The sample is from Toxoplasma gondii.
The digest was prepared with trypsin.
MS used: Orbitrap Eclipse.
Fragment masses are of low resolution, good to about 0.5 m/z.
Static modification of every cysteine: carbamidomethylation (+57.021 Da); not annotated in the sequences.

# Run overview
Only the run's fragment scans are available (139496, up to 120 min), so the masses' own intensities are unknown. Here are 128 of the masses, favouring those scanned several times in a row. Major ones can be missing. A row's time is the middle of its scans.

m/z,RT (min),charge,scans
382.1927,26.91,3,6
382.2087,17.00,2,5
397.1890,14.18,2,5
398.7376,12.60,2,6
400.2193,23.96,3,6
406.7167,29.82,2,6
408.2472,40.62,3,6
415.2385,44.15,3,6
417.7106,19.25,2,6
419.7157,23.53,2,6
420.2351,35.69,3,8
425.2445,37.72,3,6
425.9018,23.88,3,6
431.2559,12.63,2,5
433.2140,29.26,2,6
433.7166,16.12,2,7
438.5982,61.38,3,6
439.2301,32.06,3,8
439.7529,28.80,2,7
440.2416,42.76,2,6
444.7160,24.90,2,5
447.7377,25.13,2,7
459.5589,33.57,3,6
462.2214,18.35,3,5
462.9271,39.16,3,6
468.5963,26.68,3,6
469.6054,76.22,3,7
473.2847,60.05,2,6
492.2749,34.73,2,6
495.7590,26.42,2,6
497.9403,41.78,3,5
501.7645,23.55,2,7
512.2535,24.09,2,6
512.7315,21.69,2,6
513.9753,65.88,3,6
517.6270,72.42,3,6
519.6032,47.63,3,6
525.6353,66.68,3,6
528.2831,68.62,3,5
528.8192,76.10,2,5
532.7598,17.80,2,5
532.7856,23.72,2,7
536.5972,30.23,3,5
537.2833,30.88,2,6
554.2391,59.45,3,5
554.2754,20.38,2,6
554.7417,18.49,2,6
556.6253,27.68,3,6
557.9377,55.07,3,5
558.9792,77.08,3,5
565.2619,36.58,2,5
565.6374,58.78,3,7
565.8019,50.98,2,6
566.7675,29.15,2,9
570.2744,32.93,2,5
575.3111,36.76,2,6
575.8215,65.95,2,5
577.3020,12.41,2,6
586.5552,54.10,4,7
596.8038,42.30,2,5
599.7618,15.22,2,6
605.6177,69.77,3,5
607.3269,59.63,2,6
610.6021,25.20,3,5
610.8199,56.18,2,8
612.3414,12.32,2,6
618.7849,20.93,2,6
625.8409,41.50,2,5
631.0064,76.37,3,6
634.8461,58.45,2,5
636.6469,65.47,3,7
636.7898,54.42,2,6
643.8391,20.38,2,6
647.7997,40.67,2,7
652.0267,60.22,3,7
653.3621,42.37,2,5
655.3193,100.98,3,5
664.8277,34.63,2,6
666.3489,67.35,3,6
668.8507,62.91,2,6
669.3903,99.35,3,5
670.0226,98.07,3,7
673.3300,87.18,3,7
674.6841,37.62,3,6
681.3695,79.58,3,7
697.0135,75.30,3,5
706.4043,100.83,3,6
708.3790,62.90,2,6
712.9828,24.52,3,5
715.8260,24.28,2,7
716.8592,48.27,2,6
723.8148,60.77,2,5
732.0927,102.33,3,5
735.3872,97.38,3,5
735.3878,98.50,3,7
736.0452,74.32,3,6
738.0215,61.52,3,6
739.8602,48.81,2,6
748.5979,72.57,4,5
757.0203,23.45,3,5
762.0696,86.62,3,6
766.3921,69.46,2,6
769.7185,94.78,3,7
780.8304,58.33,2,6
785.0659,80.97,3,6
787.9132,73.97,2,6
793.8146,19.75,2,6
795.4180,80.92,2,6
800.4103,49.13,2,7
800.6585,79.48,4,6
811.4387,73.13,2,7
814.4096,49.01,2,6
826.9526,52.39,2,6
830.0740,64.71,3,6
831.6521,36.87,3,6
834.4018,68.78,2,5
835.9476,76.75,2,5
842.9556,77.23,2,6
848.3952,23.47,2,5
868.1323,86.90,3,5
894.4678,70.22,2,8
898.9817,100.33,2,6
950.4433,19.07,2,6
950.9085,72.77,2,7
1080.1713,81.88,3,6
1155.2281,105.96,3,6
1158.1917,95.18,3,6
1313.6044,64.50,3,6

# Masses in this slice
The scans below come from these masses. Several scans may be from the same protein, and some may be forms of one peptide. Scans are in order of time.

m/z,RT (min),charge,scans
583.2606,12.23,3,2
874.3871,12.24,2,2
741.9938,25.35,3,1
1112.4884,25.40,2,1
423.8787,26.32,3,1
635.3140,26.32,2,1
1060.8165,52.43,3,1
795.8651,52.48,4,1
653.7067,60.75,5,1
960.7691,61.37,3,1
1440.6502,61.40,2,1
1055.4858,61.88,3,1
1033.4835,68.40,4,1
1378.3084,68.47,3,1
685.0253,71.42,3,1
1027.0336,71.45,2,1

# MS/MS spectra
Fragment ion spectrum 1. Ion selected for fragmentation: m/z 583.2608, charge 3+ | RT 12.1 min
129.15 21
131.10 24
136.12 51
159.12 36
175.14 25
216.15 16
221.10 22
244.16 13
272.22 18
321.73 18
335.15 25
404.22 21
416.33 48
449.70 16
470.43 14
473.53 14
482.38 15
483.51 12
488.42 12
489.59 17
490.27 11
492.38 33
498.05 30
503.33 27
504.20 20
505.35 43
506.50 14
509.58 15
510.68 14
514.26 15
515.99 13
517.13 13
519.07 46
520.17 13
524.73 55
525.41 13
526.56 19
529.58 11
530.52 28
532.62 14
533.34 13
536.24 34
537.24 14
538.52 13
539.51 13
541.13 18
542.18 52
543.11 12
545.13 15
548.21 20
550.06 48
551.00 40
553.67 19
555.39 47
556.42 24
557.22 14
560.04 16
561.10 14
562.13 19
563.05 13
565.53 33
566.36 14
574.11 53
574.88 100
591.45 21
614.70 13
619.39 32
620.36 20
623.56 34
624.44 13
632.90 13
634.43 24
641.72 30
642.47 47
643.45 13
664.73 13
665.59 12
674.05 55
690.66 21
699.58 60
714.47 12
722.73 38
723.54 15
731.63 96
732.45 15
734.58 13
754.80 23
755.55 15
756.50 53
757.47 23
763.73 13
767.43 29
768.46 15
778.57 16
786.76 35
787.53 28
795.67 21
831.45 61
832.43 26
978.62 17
Best match: ASQDTM(ox)DNINHTTQR
Reliability: almost certain, 99%
Not ruled out: none close
From: Transmembrane protein (TGRH88_071140, A0A7J6K2Z6)
What each peak is:
m/z 175.14: y1
m/z 404.22: y3
m/z 505.35: y4
m/z 642.47: y5
m/z 756.50: y6
m/z 492.38: y8 2+
m/z 550.06: y9 2+
m/z 623.56: y10 2+
m/z 416.33: y10 3+
m/z 674.05: y11 2+
m/z 731.63: y12 2+
m/z 795.67: y13 2+
m/z 159.12: b2
m/z 503.33: b5
m/z 131.10: a2
m/z 506.50: y4 iso1
m/z 643.45: y5 iso1
m/z 757.47: y6 iso1

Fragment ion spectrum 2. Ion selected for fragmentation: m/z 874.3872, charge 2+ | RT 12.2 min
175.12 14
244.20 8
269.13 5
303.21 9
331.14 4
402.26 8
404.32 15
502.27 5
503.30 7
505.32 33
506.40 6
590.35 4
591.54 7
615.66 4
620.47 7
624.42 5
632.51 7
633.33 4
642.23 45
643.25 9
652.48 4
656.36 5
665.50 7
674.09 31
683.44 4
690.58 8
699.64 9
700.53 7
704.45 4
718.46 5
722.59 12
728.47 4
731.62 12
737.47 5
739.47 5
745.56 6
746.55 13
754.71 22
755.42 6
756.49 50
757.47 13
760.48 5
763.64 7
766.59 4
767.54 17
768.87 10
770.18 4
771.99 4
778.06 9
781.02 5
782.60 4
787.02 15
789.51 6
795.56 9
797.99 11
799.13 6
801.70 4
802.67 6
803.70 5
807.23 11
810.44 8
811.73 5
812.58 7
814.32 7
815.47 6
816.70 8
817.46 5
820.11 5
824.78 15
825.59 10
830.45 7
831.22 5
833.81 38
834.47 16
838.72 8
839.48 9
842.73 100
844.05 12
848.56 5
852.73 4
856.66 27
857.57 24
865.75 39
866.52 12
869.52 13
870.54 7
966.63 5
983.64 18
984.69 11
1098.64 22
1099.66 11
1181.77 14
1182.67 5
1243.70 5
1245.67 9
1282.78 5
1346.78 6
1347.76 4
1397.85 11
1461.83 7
The same neutral mass as scan 1, at another charge and at about the same time. The peaks in common include that scan's y1, y3, y4, y5, y6, y11 2+, y12 2+ and y13 2+.
Best match: ASQDTM(ox)DNINHTTQR
Reliability: almost certain, 99%
Not ruled out: none close
From: Transmembrane protein (TGRH88_071140, A0A7J6K2Z6)
What each peak is:
m/z 175.12: y1
m/z 303.21: y2
m/z 404.32: y3
m/z 505.32: y4
m/z 642.23: y5
m/z 756.49: y6
m/z 869.52: y7
m/z 983.64: y8
m/z 1098.64: y9
m/z 1245.67: y10
m/z 1346.78: y11
m/z 674.09: y11 2+
m/z 1461.83: y12
m/z 731.62: y12 2+
m/z 795.56: y13 2+
m/z 402.26: b4
m/z 503.30: b5
m/z 1243.70: b11
m/z 624.42: y5-H2O
m/z 739.47: y6-NH3
m/z 966.63: y8-NH3
m/z 269.13: b3-H2O
m/z 865.75: parent-H2O 2+
m/z 506.40: y4 iso1
m/z 643.25: y5 iso1
m/z 757.47: y6 iso1
m/z 870.54: y7 iso1
m/z 984.69: y8 iso1
m/z 1099.66: y9 iso1
m/z 1347.76: y11 iso1

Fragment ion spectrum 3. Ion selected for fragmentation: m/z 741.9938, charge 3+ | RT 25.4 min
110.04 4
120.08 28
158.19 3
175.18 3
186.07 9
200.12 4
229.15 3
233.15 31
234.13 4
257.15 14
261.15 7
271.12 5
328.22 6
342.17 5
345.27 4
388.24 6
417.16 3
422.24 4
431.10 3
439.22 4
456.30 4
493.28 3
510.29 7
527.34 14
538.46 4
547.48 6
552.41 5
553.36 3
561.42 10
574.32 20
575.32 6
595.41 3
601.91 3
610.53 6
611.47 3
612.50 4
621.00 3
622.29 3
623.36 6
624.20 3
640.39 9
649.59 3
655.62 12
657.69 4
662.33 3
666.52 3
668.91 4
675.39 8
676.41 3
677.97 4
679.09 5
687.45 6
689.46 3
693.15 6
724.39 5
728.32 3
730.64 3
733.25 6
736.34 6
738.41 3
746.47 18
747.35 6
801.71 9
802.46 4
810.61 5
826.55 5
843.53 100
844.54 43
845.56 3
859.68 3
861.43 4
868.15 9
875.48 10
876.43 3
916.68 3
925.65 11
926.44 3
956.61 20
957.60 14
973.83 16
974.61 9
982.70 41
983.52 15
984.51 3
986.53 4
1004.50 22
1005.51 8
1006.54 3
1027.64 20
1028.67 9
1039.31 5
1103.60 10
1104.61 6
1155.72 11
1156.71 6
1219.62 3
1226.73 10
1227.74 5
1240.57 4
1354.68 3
Best match: FLNDDQHNHVEEGDGEVGGR
Reliability: almost certain, 99%
Not ruled out: none close
From: Transmembrane protein (TGRH88_071140, A0A7J6K2Z6)
What each peak is:
m/z 175.18: y1
m/z 388.24: y4
m/z 574.32: y6
m/z 689.46: y7
m/z 746.47: y8
m/z 875.48: y9
m/z 1004.50: y10
m/z 1103.60: y11
m/z 1240.57: y12
m/z 621.00: y12 2+
m/z 1354.68: y13
m/z 677.97: y13 2+
m/z 810.61: y15 2+
m/z 868.15: y16 2+
m/z 925.65: y17 2+
m/z 982.70: y18 2+
m/z 655.62: y18 3+
m/z 261.15: b2
m/z 561.42: b9 2+
m/z 675.39: b11 2+
m/z 158.19: y1-NH3
m/z 986.53: y10-H2O
m/z 233.15: a2
m/z 120.08: imm. F
m/z 575.32: y6 iso1
m/z 747.35: y8 iso1
m/z 876.43: y9 iso1
m/z 1005.51: y10 iso1

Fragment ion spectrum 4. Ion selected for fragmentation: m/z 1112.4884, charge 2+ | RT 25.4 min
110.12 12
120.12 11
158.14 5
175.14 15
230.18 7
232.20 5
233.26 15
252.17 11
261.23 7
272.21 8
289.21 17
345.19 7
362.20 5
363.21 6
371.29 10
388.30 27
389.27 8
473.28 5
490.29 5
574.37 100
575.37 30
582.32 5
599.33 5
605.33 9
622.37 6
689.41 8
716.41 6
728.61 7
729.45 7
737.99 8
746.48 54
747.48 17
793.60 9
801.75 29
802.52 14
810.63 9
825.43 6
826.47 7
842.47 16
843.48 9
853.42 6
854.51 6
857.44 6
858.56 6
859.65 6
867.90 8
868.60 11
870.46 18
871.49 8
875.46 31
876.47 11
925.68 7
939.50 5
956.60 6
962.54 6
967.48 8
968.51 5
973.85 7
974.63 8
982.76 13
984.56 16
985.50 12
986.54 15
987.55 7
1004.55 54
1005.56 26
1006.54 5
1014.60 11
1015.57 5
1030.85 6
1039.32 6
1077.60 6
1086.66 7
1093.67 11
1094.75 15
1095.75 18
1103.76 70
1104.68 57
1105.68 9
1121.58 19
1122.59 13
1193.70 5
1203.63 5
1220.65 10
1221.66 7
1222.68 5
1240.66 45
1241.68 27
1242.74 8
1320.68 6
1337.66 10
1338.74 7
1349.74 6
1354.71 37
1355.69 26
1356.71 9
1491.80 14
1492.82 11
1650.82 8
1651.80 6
Same neutral mass as scan 3, at another charge and at about the same time. Shared peaks include that scan's y9, y10, y12, y13, y15 2+, y16 2+, y17 2+ and y18 2+.
Best match: FLNDDQHNHVEEGDGEVGGR
Reliability: almost certain, 99%
Not ruled out: none close
From: Transmembrane protein (TGRH88_071140, A0A7J6K2Z6)
What each peak is:
m/z 175.14: y1
m/z 232.20: y2
m/z 289.21: y3
m/z 388.30: y4
m/z 574.37: y6
m/z 689.41: y7
m/z 746.48: y8
m/z 875.46: y9
m/z 1004.55: y10
m/z 1240.66: y12
m/z 1354.71: y13
m/z 1491.80: y14
m/z 810.63: y15 2+
m/z 867.90: y16 2+
m/z 925.68: y17 2+
m/z 982.76: y18 2+
m/z 261.23: b2
m/z 490.29: b4
m/z 605.33: b5
m/z 870.46: b7
m/z 984.56: b8
m/z 1121.58: b9
m/z 1220.65: b10
m/z 1349.74: b11
m/z 1650.82: b14
m/z 158.14: y1-NH3
m/z 272.21: y3-NH3
m/z 371.29: y4-NH3
m/z 729.45: y8-NH3
m/z 857.44: y9-H2O
m/z 986.54: y10-H2O
m/z 1086.66: y11-NH3
m/z 1337.66: y13-NH3
m/z 473.28: b4-NH3
m/z 716.41: b6-NH3
m/z 853.42: b7-NH3
m/z 967.48: b8-NH3
m/z 1203.63: b10-NH3
m/z 233.26: a2
m/z 842.47: a7
m/z 956.60: a8
m/z 1093.67: a9
m/z 1103.76: parent-H2O 2+
m/z 110.12: imm. H
m/z 389.27: y4 iso1
m/z 575.37: y6 iso1
m/z 747.48: y8 iso1
m/z 871.49: b7 iso1
m/z 876.47: y9 iso1
m/z 968.51: b8-NH3 iso1
m/z 985.50: b8 iso1
m/z 1005.56: y10 iso1
m/z 1122.59: b9 iso1
m/z 1221.66: b10 iso1
m/z 1241.68: y12 iso1
m/z 1338.74: y13-NH3 iso1
m/z 1355.69: y13 iso1
m/z 1492.82: y14 iso1
m/z 1651.80: b14 iso1

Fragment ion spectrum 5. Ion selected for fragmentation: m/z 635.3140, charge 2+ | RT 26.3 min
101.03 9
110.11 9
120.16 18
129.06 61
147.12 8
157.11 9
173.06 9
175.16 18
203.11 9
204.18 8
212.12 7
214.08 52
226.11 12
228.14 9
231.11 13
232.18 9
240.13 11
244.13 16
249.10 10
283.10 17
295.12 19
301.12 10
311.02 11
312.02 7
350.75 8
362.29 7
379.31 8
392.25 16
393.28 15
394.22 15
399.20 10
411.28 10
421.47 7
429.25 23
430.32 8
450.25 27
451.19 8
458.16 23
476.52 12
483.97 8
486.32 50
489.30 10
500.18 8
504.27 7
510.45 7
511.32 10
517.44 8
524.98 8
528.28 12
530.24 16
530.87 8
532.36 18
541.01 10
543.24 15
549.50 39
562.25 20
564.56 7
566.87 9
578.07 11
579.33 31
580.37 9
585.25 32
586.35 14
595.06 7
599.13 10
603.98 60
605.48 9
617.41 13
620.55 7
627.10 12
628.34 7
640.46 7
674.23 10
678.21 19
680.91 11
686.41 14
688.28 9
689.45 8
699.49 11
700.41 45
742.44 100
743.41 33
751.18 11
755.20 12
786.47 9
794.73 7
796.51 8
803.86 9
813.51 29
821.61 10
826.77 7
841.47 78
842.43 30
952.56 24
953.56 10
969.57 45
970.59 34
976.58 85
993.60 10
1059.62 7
Best match: GDKQVYEAFGR
Reliability: almost certain, 99%
Not ruled out: none close
From: Transmembrane protein (TGRH88_071140, A0A7J6K2Z6)
What each peak is:
m/z 175.16: y1
m/z 232.18: y2
m/z 379.31: y3
m/z 450.25: y4
m/z 579.33: y5
m/z 742.44: y6
m/z 841.47: y7
m/z 421.47: y7 2+
m/z 969.57: y8
m/z 549.50: y9 2+
m/z 173.06: b2
m/z 301.12: b3
m/z 429.25: b4
m/z 528.28: b5
m/z 157.11: y1-H2O
m/z 214.08: y2-H2O
m/z 362.29: y3-NH3
m/z 283.10: b3-H2O
m/z 411.28: b4-H2O
m/z 510.45: b5-H2O
m/z 511.32: b5-NH3
m/z 120.16: imm. F
m/z 430.32: b4 iso1
m/z 451.19: y4 iso1
m/z 580.37: y5 iso1
m/z 743.41: y6 iso1
m/z 842.43: y7 iso1
m/z 970.59: y8 iso1

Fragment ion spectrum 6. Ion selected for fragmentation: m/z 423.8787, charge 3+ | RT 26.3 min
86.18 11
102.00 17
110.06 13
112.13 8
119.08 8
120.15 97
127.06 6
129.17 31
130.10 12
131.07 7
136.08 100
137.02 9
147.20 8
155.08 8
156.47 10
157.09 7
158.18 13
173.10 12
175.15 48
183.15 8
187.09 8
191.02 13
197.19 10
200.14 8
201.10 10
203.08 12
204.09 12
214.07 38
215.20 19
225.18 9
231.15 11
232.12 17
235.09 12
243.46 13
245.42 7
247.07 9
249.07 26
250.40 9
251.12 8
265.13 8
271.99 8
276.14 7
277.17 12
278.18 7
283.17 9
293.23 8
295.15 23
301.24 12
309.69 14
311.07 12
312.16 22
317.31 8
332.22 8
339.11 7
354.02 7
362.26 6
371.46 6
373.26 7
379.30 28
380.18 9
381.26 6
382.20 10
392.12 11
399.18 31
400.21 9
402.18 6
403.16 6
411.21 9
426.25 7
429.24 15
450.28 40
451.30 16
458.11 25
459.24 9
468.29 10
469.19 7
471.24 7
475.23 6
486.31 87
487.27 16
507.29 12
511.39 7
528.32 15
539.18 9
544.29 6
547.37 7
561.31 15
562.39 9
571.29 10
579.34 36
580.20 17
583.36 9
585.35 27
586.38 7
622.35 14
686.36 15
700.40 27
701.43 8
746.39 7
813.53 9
The same neutral mass as scan 5, at another charge and at about the same time. The peaks in common include scan 5's b3, b4, b5, y1, y2, y3, y4 and y5.
Best match: GDKQVYEAFGR
Reliability: almost certain, 99%
Not ruled out: none close
From: Transmembrane protein (TGRH88_071140, A0A7J6K2Z6)
What each peak is:
m/z 175.15: y1
m/z 232.12: y2
m/z 379.30: y3
m/z 450.28: y4
m/z 579.34: y5
m/z 173.10: b2
m/z 301.24: b3
m/z 429.24: b4
m/z 528.32: b5
m/z 157.09: y1-H2O
m/z 214.07: y2-H2O
m/z 362.26: y3-NH3
m/z 155.08: b2-H2O
m/z 283.17: b3-H2O
m/z 120.15: imm. F
m/z 136.08: imm. Y
m/z 380.18: y3 iso1
m/z 451.30: y4 iso1
m/z 580.20: y5 iso1

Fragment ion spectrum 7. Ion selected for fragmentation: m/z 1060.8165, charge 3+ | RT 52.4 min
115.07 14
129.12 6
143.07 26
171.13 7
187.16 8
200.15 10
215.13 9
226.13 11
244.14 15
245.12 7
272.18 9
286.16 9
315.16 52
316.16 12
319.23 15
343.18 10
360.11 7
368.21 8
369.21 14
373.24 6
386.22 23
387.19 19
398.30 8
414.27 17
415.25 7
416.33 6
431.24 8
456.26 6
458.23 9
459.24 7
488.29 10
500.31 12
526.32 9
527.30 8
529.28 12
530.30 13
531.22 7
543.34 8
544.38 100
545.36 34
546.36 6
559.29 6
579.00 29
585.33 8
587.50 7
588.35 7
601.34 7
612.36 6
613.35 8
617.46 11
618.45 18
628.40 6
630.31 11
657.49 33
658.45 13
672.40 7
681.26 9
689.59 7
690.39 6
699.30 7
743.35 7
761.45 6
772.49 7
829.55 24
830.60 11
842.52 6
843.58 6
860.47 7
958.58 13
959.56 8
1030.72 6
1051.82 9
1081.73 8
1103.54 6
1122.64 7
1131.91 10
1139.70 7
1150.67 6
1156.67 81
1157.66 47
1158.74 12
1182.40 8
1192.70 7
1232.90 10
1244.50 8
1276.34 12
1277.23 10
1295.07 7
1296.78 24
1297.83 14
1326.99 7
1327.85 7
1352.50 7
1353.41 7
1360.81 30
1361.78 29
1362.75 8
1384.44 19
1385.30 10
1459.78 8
Best match: AAGDVDTSTTTTAVDEDAVGM(ox)PTEGDIPKGDK
Reliability: almost certain, 99%
Not ruled out: none close
From: Transmembrane protein (TGRH88_071140, A0A7J6K2Z6)
What each peak is:
m/z 319.23: y3
m/z 544.38: y5
m/z 657.49: y6
m/z 772.49: y7
m/z 829.55: y8
m/z 958.58: y9
m/z 530.30: y10 2+
m/z 1156.67: y11
m/z 579.00: y11 2+
m/z 1360.81: y13
m/z 1459.78: y14
m/z 1030.72: y20 2+
m/z 1131.91: y22 2+
m/z 1182.40: y23 2+
m/z 1232.90: y24 2+
m/z 1276.34: y25 2+
m/z 1384.44: y27 2+
m/z 143.07: b2
m/z 200.15: b3
m/z 315.16: b4
m/z 414.27: b5
m/z 529.28: b6
m/z 630.31: b7
m/z 1192.70: b13
m/z 129.12: y1-H2O
m/z 244.14: y2-H2O
m/z 526.32: y5-H2O
m/z 1139.70: y11-NH3
m/z 1122.64: y22-H2O 2+
m/z 612.36: b7-H2O
m/z 699.30: b8-H2O
m/z 115.07: a2
m/z 545.36: y5 iso1
m/z 658.45: y6 iso1
m/z 830.60: y8 iso1
m/z 959.56: y9 iso1
m/z 1157.66: y11 iso1
m/z 1361.78: y13 iso1

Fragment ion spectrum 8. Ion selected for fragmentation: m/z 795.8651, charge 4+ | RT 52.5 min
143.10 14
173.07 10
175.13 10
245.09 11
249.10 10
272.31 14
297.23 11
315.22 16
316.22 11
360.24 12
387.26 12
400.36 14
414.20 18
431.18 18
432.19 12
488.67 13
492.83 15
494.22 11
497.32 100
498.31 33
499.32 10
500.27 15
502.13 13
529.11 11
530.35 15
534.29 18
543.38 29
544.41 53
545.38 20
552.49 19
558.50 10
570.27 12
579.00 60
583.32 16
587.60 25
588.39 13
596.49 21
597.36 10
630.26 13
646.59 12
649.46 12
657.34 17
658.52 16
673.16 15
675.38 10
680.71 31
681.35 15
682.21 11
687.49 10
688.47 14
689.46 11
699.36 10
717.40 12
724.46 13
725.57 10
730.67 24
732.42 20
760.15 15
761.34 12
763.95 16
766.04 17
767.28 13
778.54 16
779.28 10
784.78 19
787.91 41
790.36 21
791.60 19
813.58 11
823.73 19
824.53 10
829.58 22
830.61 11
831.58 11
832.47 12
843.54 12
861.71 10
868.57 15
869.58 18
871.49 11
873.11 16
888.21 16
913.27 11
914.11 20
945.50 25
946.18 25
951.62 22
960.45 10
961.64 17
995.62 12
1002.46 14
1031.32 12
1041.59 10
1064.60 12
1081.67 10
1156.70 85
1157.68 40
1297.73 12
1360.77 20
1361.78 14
The same neutral mass as scan 7, in a different charge state and at about the same time. The peaks in common include scan 7's b5, b7, y5, y6, y8, y11, y11 2+ and y13.
Best match: AAGDVDTSTTTTAVDEDAVGM(ox)PTEGDIPKGDK
Reliability: almost certain, 99%
Not ruled out: none close
From: Transmembrane protein (TGRH88_071140, A0A7J6K2Z6)
What each peak is:
m/z 544.41: y5
m/z 657.34: y6
m/z 829.58: y8
m/z 1156.70: y11
m/z 579.00: y11 2+
m/z 1360.77: y13
m/z 823.73: y16 2+
m/z 888.21: y17 2+
m/z 945.50: y18 2+
m/z 143.10: b2
m/z 315.22: b4
m/z 414.20: b5
m/z 630.26: b7
m/z 717.40: b8
m/z 861.71: b18 2+
m/z 1041.59: y10-H2O
m/z 297.23: b4-H2O
m/z 699.36: b8-H2O
m/z 545.38: y5 iso1
m/z 830.61: y8 iso1
m/z 1157.68: y11 iso1
m/z 1361.78: y13 iso1

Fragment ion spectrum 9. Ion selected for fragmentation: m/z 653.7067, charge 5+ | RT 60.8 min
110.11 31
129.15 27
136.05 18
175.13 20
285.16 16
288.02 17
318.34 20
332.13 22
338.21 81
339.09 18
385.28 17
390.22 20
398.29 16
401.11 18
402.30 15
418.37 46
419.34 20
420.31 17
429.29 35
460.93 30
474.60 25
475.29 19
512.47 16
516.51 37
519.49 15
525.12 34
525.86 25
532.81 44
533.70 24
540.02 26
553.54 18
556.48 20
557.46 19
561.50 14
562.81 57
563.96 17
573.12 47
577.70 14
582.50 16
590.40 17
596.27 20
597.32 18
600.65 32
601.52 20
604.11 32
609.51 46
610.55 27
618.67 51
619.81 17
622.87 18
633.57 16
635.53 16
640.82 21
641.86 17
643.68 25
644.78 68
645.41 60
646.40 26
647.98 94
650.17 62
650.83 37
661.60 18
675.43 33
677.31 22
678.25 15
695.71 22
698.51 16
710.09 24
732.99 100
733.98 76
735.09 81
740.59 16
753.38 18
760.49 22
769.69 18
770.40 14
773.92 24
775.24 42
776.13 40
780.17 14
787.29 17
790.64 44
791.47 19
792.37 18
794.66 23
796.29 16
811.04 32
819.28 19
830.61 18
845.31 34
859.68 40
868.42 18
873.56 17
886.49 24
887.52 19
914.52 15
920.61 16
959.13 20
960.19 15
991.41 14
Best match: RGNTPHDGITWIAEHLADTDSGKDSHDYR
Reliability: almost certain, 99%
Not ruled out: none close
From: Transmembrane protein (TGRH88_071140, A0A7J6K2Z6)
What each peak is:
m/z 175.13: y1
m/z 338.21: y2
m/z 677.31: y5
m/z 460.93: y7 2+
m/z 532.81: y9 2+
m/z 790.64: y14 2+
m/z 573.12: y15 3+
m/z 959.13: y17 2+
m/z 811.04: y21 3+
m/z 429.29: b4
m/z 332.13: b6 2+
m/z 418.37: b8 2+
m/z 775.24: b14 2+
m/z 562.81: b15 3+
m/z 600.65: b16 3+
m/z 129.15: a1
m/z 590.40: y4 or y10 2+
m/z 650.17: parent-H2O 5+
m/z 110.11: imm. H
m/z 136.05: imm. Y

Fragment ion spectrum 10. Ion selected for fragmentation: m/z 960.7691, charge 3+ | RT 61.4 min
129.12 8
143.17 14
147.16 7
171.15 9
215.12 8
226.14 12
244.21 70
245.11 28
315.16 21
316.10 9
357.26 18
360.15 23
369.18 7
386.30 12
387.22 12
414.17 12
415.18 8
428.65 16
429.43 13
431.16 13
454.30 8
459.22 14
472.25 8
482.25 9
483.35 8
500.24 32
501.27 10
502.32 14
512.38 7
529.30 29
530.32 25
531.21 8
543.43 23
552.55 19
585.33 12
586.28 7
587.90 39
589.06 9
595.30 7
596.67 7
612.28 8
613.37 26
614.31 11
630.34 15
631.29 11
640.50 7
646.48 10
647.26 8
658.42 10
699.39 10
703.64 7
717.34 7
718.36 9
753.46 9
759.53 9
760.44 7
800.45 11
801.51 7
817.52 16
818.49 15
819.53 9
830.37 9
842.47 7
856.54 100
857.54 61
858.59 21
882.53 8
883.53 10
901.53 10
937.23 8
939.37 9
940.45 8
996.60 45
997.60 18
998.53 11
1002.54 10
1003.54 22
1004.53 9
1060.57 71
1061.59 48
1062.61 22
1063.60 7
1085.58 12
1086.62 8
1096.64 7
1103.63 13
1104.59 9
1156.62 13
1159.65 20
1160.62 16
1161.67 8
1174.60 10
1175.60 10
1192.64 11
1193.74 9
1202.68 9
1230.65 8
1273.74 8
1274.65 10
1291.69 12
Against scan 7, the neutral mass is about 300.14 Da lighter. The peaks in common include scan 7's b2, b4, b5, b7 and b13. Moved by the same mass: scan 7's y5 to 244.21 (y2 here), y6 to 357.26 (y3 here), y7 to 472.25 (y4 here), y9 to 658.42 (y6 here), y11 to 856.54 (y8 here).
Best match: AAGDVDTSTTTTAVDEDAVGM(ox)PTEGDIPK
Reliability: almost certain, 99%
Not ruled out: none close
From: Transmembrane protein (TGRH88_071140, A0A7J6K2Z6)
What each peak is:
m/z 147.16: y1
m/z 244.21: y2
m/z 357.26: y3
m/z 472.25: y4
m/z 658.42: y6
m/z 856.54: y8
m/z 1003.54: y9
m/z 1060.57: y10
m/z 1159.65: y11
m/z 1230.65: y12
m/z 143.17: b2
m/z 315.16: b4
m/z 414.17: b5
m/z 630.34: b7
m/z 717.34: b8
m/z 1192.64: b13
m/z 1291.69: b14
m/z 646.48: b14 2+
m/z 129.12: y1-H2O
m/z 454.30: y4-H2O
m/z 512.38: y5-NH3
m/z 640.50: y6-H2O
m/z 612.28: b7-H2O
m/z 699.39: b8-H2O
m/z 1002.54: b11-H2O
m/z 1174.60: b13-H2O
m/z 386.30: a5
m/z 529.30: b6 or y5
m/z 759.53: y7 or b16-H2O 2+
m/z 857.54: y8 iso1
m/z 1004.53: y9 iso1
m/z 1160.62: y11 iso1
m/z 1193.74: b13 iso1

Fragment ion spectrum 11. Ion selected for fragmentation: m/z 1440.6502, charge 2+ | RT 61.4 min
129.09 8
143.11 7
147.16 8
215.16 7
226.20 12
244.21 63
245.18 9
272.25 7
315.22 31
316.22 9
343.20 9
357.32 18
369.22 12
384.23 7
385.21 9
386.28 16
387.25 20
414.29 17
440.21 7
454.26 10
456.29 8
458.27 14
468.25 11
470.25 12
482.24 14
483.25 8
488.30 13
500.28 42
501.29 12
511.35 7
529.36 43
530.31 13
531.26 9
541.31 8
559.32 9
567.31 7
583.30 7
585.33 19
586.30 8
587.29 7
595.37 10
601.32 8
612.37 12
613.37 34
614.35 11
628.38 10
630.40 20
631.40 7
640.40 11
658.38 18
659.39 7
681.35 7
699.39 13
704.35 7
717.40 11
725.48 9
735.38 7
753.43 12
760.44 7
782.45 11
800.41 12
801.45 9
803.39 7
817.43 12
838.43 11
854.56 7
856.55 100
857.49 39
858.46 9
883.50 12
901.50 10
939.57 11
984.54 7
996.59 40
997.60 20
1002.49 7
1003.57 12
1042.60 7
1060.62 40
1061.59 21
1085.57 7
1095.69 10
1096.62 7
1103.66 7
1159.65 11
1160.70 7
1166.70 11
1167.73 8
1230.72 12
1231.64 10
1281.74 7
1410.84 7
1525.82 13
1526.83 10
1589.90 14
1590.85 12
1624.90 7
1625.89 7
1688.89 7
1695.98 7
Same neutral mass as scan 10, at another charge and at about the same time. Recurring here: scan 10's y2, y3, y6, y8, y9, y10, y11 and y12.
Best match: AAGDVDTSTTTTAVDEDAVGM(ox)PTEGDIPK
Reliability: almost certain, 99%
Not ruled out: none close
From: Transmembrane protein (TGRH88_071140, A0A7J6K2Z6)
What each peak is:
m/z 147.16: y1
m/z 244.21: y2
m/z 357.32: y3
m/z 529.36: y5
m/z 658.38: y6
m/z 856.55: y8
m/z 1003.57: y9
m/z 1060.62: y10
m/z 1159.65: y11
m/z 1230.72: y12
m/z 1589.90: y15
m/z 1688.89: y16
m/z 143.11: b2
m/z 315.22: b4
m/z 414.29: b5
m/z 630.40: b7
m/z 717.40: b8
m/z 129.09: y1-H2O
m/z 226.20: y2-H2O
m/z 454.26: y4-H2O
m/z 640.40: y6-H2O
m/z 838.43: y8-H2O
m/z 1042.60: y10-H2O
m/z 612.37: b7-H2O
m/z 699.39: b8-H2O
m/z 800.41: b9-H2O
m/z 901.50: b10-H2O
m/z 1002.49: b11-H2O
m/z 1103.66: b12-H2O
m/z 386.28: a5
m/z 530.31: y5 iso1
m/z 631.40: b7 iso1
m/z 659.39: y6 iso1
m/z 857.49: y8 iso1
m/z 1061.59: y10 iso1
m/z 1160.70: y11 iso1
m/z 1231.64: y12 iso1
m/z 1590.85: y15 iso1

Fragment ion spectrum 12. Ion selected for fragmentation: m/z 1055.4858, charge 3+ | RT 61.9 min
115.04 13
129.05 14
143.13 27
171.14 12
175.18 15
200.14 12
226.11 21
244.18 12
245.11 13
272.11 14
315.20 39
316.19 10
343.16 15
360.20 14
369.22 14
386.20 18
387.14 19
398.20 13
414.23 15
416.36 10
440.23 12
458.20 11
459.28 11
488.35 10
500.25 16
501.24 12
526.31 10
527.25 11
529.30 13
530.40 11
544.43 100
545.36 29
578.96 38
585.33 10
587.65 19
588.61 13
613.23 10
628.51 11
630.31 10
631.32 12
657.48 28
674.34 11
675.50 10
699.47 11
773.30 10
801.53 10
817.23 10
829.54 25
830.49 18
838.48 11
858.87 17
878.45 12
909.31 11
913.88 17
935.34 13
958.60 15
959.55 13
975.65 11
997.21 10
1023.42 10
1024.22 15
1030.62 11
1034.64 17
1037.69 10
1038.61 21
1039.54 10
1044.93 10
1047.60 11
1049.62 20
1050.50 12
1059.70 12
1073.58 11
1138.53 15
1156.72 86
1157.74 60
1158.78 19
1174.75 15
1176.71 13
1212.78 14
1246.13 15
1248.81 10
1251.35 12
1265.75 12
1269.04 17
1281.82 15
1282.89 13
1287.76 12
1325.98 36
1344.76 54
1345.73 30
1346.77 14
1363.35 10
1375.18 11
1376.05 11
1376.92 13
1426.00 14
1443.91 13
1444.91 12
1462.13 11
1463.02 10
Against scan 7, this peptide measures about 15.99 Da lighter. The peaks in common include that scan's b6, b7, y5, y6, y8, y9, y11 and y11 2+. Moved by the same mass: that scan's y13 to 1344.76.
Best match: AAGDVDTSTTTTAVDEDAVGMPTEGDIPKGDK
Reliability: almost certain, 99%
Not ruled out: none close
From: Transmembrane protein (TGRH88_071140, A0A7J6K2Z6)
What each peak is:
m/z 544.43: y5
m/z 657.48: y6
m/z 829.54: y8
m/z 958.60: y9
m/z 1059.70: y10
m/z 1156.72: y11
m/z 578.96: y11 2+
m/z 1287.76: y12
m/z 1344.76: y13
m/z 1426.00: y28 2+
m/z 143.13: b2
m/z 200.14: b3
m/z 315.20: b4
m/z 414.23: b5
m/z 529.30: b6
m/z 630.31: b7
m/z 244.18: y2-H2O
m/z 1049.62: parent-H2O 3+
m/z 545.36: y5 iso1
m/z 1157.74: y11 iso1
m/z 1345.73: y13 iso1

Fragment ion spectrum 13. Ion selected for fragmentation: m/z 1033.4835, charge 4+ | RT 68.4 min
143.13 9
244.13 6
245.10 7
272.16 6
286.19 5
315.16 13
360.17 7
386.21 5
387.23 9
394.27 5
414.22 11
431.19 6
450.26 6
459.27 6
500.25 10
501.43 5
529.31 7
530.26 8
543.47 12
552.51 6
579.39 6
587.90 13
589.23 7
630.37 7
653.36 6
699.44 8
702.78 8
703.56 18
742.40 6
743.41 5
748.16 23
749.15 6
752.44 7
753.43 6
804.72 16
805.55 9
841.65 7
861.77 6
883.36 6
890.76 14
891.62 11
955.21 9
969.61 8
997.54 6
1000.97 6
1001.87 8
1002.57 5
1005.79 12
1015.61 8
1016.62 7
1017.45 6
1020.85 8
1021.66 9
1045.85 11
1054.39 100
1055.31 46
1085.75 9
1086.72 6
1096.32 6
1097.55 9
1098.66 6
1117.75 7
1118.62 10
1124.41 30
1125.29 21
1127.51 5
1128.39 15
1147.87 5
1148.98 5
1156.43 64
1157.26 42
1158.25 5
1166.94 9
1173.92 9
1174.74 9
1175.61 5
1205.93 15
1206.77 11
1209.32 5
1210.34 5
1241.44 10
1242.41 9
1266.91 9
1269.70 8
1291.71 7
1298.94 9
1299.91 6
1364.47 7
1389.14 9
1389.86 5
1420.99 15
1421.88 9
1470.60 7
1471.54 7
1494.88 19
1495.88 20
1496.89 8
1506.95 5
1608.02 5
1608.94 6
Against scan 8, the neutral mass is about 950.47 Da heavier. Recurring here: that scan's b2, b4, b5 and b7. Moved by the same mass, divided by the ion's charge: that scan's y5 to 1494.88 (y13 here), y6 to 1608.02 (y14 here), y11 2+ to 1054.39 (y19 2+ here), y16 2+ to 1298.94 (y24 2+ here), y18 2+ to 1420.99 (y26 2+ here).
Best match: AAGDVDTSTTTTAVDEDAVGM(ox)PTEGDIPKGDKQVYEAFGR
Reliability: almost certain, 99%
Not ruled out: none close
From: Transmembrane protein (TGRH88_071140, A0A7J6K2Z6)
What each peak is:
m/z 450.26: y4
m/z 579.39: y5
m/z 742.40: y6
m/z 969.61: y8
m/z 1097.55: y9
m/z 1269.70: y11
m/z 1494.88: y13
m/z 748.16: y13 2+
m/z 1608.02: y14
m/z 804.72: y14 2+
m/z 890.76: y16 2+
m/z 955.21: y17 2+
m/z 1005.79: y18 2+
m/z 1054.39: y19 2+
m/z 1127.51: y20 2+
m/z 1156.43: y21 2+
m/z 1205.93: y22 2+
m/z 1241.44: y23 2+
m/z 1298.94: y24 2+
m/z 1420.99: y26 2+
m/z 143.13: b2
m/z 315.16: b4
m/z 414.22: b5
m/z 529.31: b6
m/z 630.37: b7
m/z 1291.71: b14
m/z 1118.62: y20-H2O 2+
m/z 1098.66: y9 iso1
m/z 1495.88: y13 iso1
m/z 1608.94: y14 iso1

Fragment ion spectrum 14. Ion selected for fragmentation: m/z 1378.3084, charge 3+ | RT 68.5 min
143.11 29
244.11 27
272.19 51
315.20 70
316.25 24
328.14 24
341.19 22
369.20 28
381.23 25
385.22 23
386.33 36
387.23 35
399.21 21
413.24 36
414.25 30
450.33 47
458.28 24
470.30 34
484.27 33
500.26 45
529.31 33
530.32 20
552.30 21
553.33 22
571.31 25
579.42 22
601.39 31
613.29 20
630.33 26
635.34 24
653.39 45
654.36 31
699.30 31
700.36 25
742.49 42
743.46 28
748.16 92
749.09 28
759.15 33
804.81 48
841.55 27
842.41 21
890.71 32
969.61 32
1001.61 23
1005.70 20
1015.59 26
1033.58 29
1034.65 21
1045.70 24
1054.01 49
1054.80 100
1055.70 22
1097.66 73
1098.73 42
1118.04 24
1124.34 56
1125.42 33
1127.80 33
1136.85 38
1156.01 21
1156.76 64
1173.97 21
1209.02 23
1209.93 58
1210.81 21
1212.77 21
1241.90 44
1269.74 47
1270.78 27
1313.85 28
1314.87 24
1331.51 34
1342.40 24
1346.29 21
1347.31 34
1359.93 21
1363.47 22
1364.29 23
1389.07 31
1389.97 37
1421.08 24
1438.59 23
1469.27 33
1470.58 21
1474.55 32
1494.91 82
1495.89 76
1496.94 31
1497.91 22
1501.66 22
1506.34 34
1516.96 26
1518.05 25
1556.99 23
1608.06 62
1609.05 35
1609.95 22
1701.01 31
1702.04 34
Best match: AAGDVDTSTTTTAVDEDAVGM(ox)PTEGDIPKGDKQVYEAFGR selected as M+2
Reliability: almost certain, 98%
Not ruled out: none close
From: Transmembrane protein (TGRH88_071140, A0A7J6K2Z6)
What each peak is:
m/z 450.33: y4
m/z 579.42: y5
m/z 742.49: y6
m/z 841.55: y7
m/z 969.61: y8
m/z 1097.66: y9
m/z 1212.77: y10
m/z 1269.74: y11
m/z 635.34: y11 2+
m/z 1494.91: y13
m/z 748.16: y13 2+
m/z 1608.06: y14
m/z 890.71: y16 2+
m/z 1005.70: y18 2+
m/z 1127.80: y20 2+
m/z 1156.01: y21 2+
m/z 1363.47: y25 2+
m/z 1421.08: y26 2+
m/z 1470.58: y27 2+
m/z 143.11: b2
m/z 315.20: b4
m/z 529.31: b6
m/z 630.33: b7
m/z 1098.73: y9 iso1
m/z 1270.78: y11 iso1
m/z 1495.89: y13 iso1
m/z 1609.05: y14 iso1

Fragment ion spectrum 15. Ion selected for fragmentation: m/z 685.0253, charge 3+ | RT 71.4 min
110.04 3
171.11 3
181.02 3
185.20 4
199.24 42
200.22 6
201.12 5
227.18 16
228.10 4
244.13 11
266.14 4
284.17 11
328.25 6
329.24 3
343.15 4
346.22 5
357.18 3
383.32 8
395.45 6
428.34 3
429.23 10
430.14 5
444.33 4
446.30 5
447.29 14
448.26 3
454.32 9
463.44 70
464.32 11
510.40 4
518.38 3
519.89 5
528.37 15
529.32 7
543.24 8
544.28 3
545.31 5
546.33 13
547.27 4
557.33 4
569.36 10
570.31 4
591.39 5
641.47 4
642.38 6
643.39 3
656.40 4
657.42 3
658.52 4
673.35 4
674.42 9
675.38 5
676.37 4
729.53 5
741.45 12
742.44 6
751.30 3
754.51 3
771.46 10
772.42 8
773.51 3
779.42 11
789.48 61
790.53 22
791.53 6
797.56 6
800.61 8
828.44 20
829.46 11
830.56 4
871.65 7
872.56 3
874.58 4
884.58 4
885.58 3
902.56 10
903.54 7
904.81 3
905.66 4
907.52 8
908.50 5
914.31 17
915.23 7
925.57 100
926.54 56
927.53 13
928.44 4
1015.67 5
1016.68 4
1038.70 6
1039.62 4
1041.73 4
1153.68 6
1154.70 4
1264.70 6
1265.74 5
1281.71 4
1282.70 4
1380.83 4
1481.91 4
Best match: ILPTFTVQDIPSGDADVHK
Reliability: almost certain, 98%
Not ruled out: none close
From: Transmembrane protein (TGRH88_071140, A0A7J6K2Z6)
What each peak is:
m/z 284.17: y2
m/z 383.32: y3
m/z 569.36: y5
m/z 741.45: y7
m/z 828.44: y8
m/z 925.57: y9
m/z 463.44: y9 2+
m/z 1038.70: y10
m/z 519.89: y10 2+
m/z 1153.68: y11
m/z 1281.71: y12
m/z 1380.83: y13
m/z 1481.91: y14
m/z 914.31: y17 2+
m/z 227.18: b2
m/z 673.35: b6
m/z 1015.67: b9
m/z 907.52: y9-H2O
m/z 454.32: y9-H2O 2+
m/z 754.51: b7-H2O
m/z 199.24: a2
m/z 110.04: imm. H
m/z 570.31: y5 iso1
m/z 742.44: y7 iso1
m/z 829.46: y8 iso1
m/z 926.54: y9 iso1
m/z 1016.68: b9 iso1
m/z 1039.62: y10 iso1
m/z 1154.70: y11 iso1
m/z 1282.70: y12 iso1

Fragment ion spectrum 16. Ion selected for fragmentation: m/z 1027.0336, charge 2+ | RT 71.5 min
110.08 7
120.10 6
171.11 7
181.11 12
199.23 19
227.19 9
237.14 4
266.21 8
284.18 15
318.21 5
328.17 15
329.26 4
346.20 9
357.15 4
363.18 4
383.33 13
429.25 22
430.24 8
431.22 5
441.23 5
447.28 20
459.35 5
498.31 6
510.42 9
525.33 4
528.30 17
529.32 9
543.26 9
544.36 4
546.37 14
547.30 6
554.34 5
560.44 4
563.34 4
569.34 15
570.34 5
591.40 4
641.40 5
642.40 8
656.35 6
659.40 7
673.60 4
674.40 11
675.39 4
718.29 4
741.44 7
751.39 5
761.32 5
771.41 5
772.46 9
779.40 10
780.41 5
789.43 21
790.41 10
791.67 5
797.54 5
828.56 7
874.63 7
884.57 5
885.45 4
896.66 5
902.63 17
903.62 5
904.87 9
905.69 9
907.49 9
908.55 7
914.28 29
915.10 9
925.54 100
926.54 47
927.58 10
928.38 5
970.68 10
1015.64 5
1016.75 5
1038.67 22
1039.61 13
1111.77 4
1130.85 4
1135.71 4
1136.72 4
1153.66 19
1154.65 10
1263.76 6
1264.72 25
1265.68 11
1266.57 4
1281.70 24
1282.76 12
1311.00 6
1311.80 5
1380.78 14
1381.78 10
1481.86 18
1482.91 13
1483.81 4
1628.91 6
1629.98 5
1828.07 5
Same neutral mass as scan 15, at another charge and at about the same time. Recurring here: that scan's y8, y9, y10, y11, y12, y13, y14 and y17 2+.
Best match: ILPTFTVQDIPSGDADVHK
Reliability: almost certain, 99%
Not ruled out: none close
From: Transmembrane protein (TGRH88_071140, A0A7J6K2Z6)
What each peak is:
m/z 284.18: y2
m/z 383.33: y3
m/z 498.31: y4
m/z 569.34: y5
m/z 741.44: y7
m/z 828.56: y8
m/z 925.54: y9
m/z 1038.67: y10
m/z 1153.66: y11
m/z 1281.70: y12
m/z 641.40: y12 2+
m/z 1380.78: y13
m/z 1481.86: y14
m/z 1628.91: y15
m/z 914.28: y17 2+
m/z 970.68: y18 2+
m/z 227.19: b2
m/z 673.60: b6
m/z 772.46: b7
m/z 1015.64: b9
m/z 266.21: y2-H2O
m/z 907.49: y9-H2O
m/z 1135.71: y11-H2O
m/z 1263.76: y12-H2O
m/z 1264.72: y12-NH3
m/z 554.34: b5-H2O
m/z 1111.77: b10-NH3
m/z 199.23: a2
m/z 110.08: imm. H
m/z 120.10: imm. F
m/z 570.34: y5 iso1
m/z 926.54: y9 iso1
m/z 1039.61: y10 iso1
m/z 1154.65: y11 iso1
m/z 1265.68: y12-NH3 iso1
m/z 1282.76: y12 iso1
m/z 1381.78: y13 iso1
m/z 1482.91: y14 iso1
m/z 1629.98: y15 iso1

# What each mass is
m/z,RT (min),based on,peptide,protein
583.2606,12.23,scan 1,ASQDTM(ox)DNINHTTQR,Transmembrane protein (A0A7J6K2Z6)
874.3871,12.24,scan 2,ASQDTM(ox)DNINHTTQR,Transmembrane protein (A0A7J6K2Z6)
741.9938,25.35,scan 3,FLNDDQHNHVEEGDGEVGGR,Transmembrane protein (A0A7J6K2Z6)
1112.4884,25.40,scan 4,FLNDDQHNHVEEGDGEVGGR,Transmembrane protein (A0A7J6K2Z6)
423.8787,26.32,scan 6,GDKQVYEAFGR,Transmembrane protein (A0A7J6K2Z6)
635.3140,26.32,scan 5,GDKQVYEAFGR,Transmembrane protein (A0A7J6K2Z6)
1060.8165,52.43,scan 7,AAGDVDTSTTTTAVDEDAVGM(ox)PTEGDIPKGDK,Transmembrane protein (A0A7J6K2Z6)
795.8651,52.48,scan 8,AAGDVDTSTTTTAVDEDAVGM(ox)PTEGDIPKGDK,Transmembrane protein (A0A7J6K2Z6)
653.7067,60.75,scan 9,RGNTPHDGITWIAEHLADTDSGKDSHDYR,Transmembrane protein (A0A7J6K2Z6)
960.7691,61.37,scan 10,AAGDVDTSTTTTAVDEDAVGM(ox)PTEGDIPK,Transmembrane protein (A0A7J6K2Z6)
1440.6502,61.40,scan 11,AAGDVDTSTTTTAVDEDAVGM(ox)PTEGDIPK,Transmembrane protein (A0A7J6K2Z6)
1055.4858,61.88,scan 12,AAGDVDTSTTTTAVDEDAVGMPTEGDIPKGDK,Transmembrane protein (A0A7J6K2Z6)
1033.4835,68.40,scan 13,AAGDVDTSTTTTAVDEDAVGM(ox)PTEGDIPKGDKQVYEAFGR,Transmembrane protein (A0A7J6K2Z6)
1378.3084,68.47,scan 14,AAGDVDTSTTTTAVDEDAVGM(ox)PTEGDIPKGDKQVYEAFGR selected as M+2,Transmembrane protein (A0A7J6K2Z6)
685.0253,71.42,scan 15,ILPTFTVQDIPSGDADVHK,Transmembrane protein (A0A7J6K2Z6)
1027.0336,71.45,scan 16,ILPTFTVQDIPSGDADVHK,Transmembrane protein (A0A7J6K2Z6)

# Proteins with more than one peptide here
- Scans 1, 2, 3, 4, 5, 6, 7, 8, 9, 10, 11, 12, 13, 14, 15 and 16: 8 peptides of Transmembrane protein (TGRH88_071140, A0A7J6K2Z6). These scans cover residues 197-245, 258-316 and 336-350 of its 916 residues.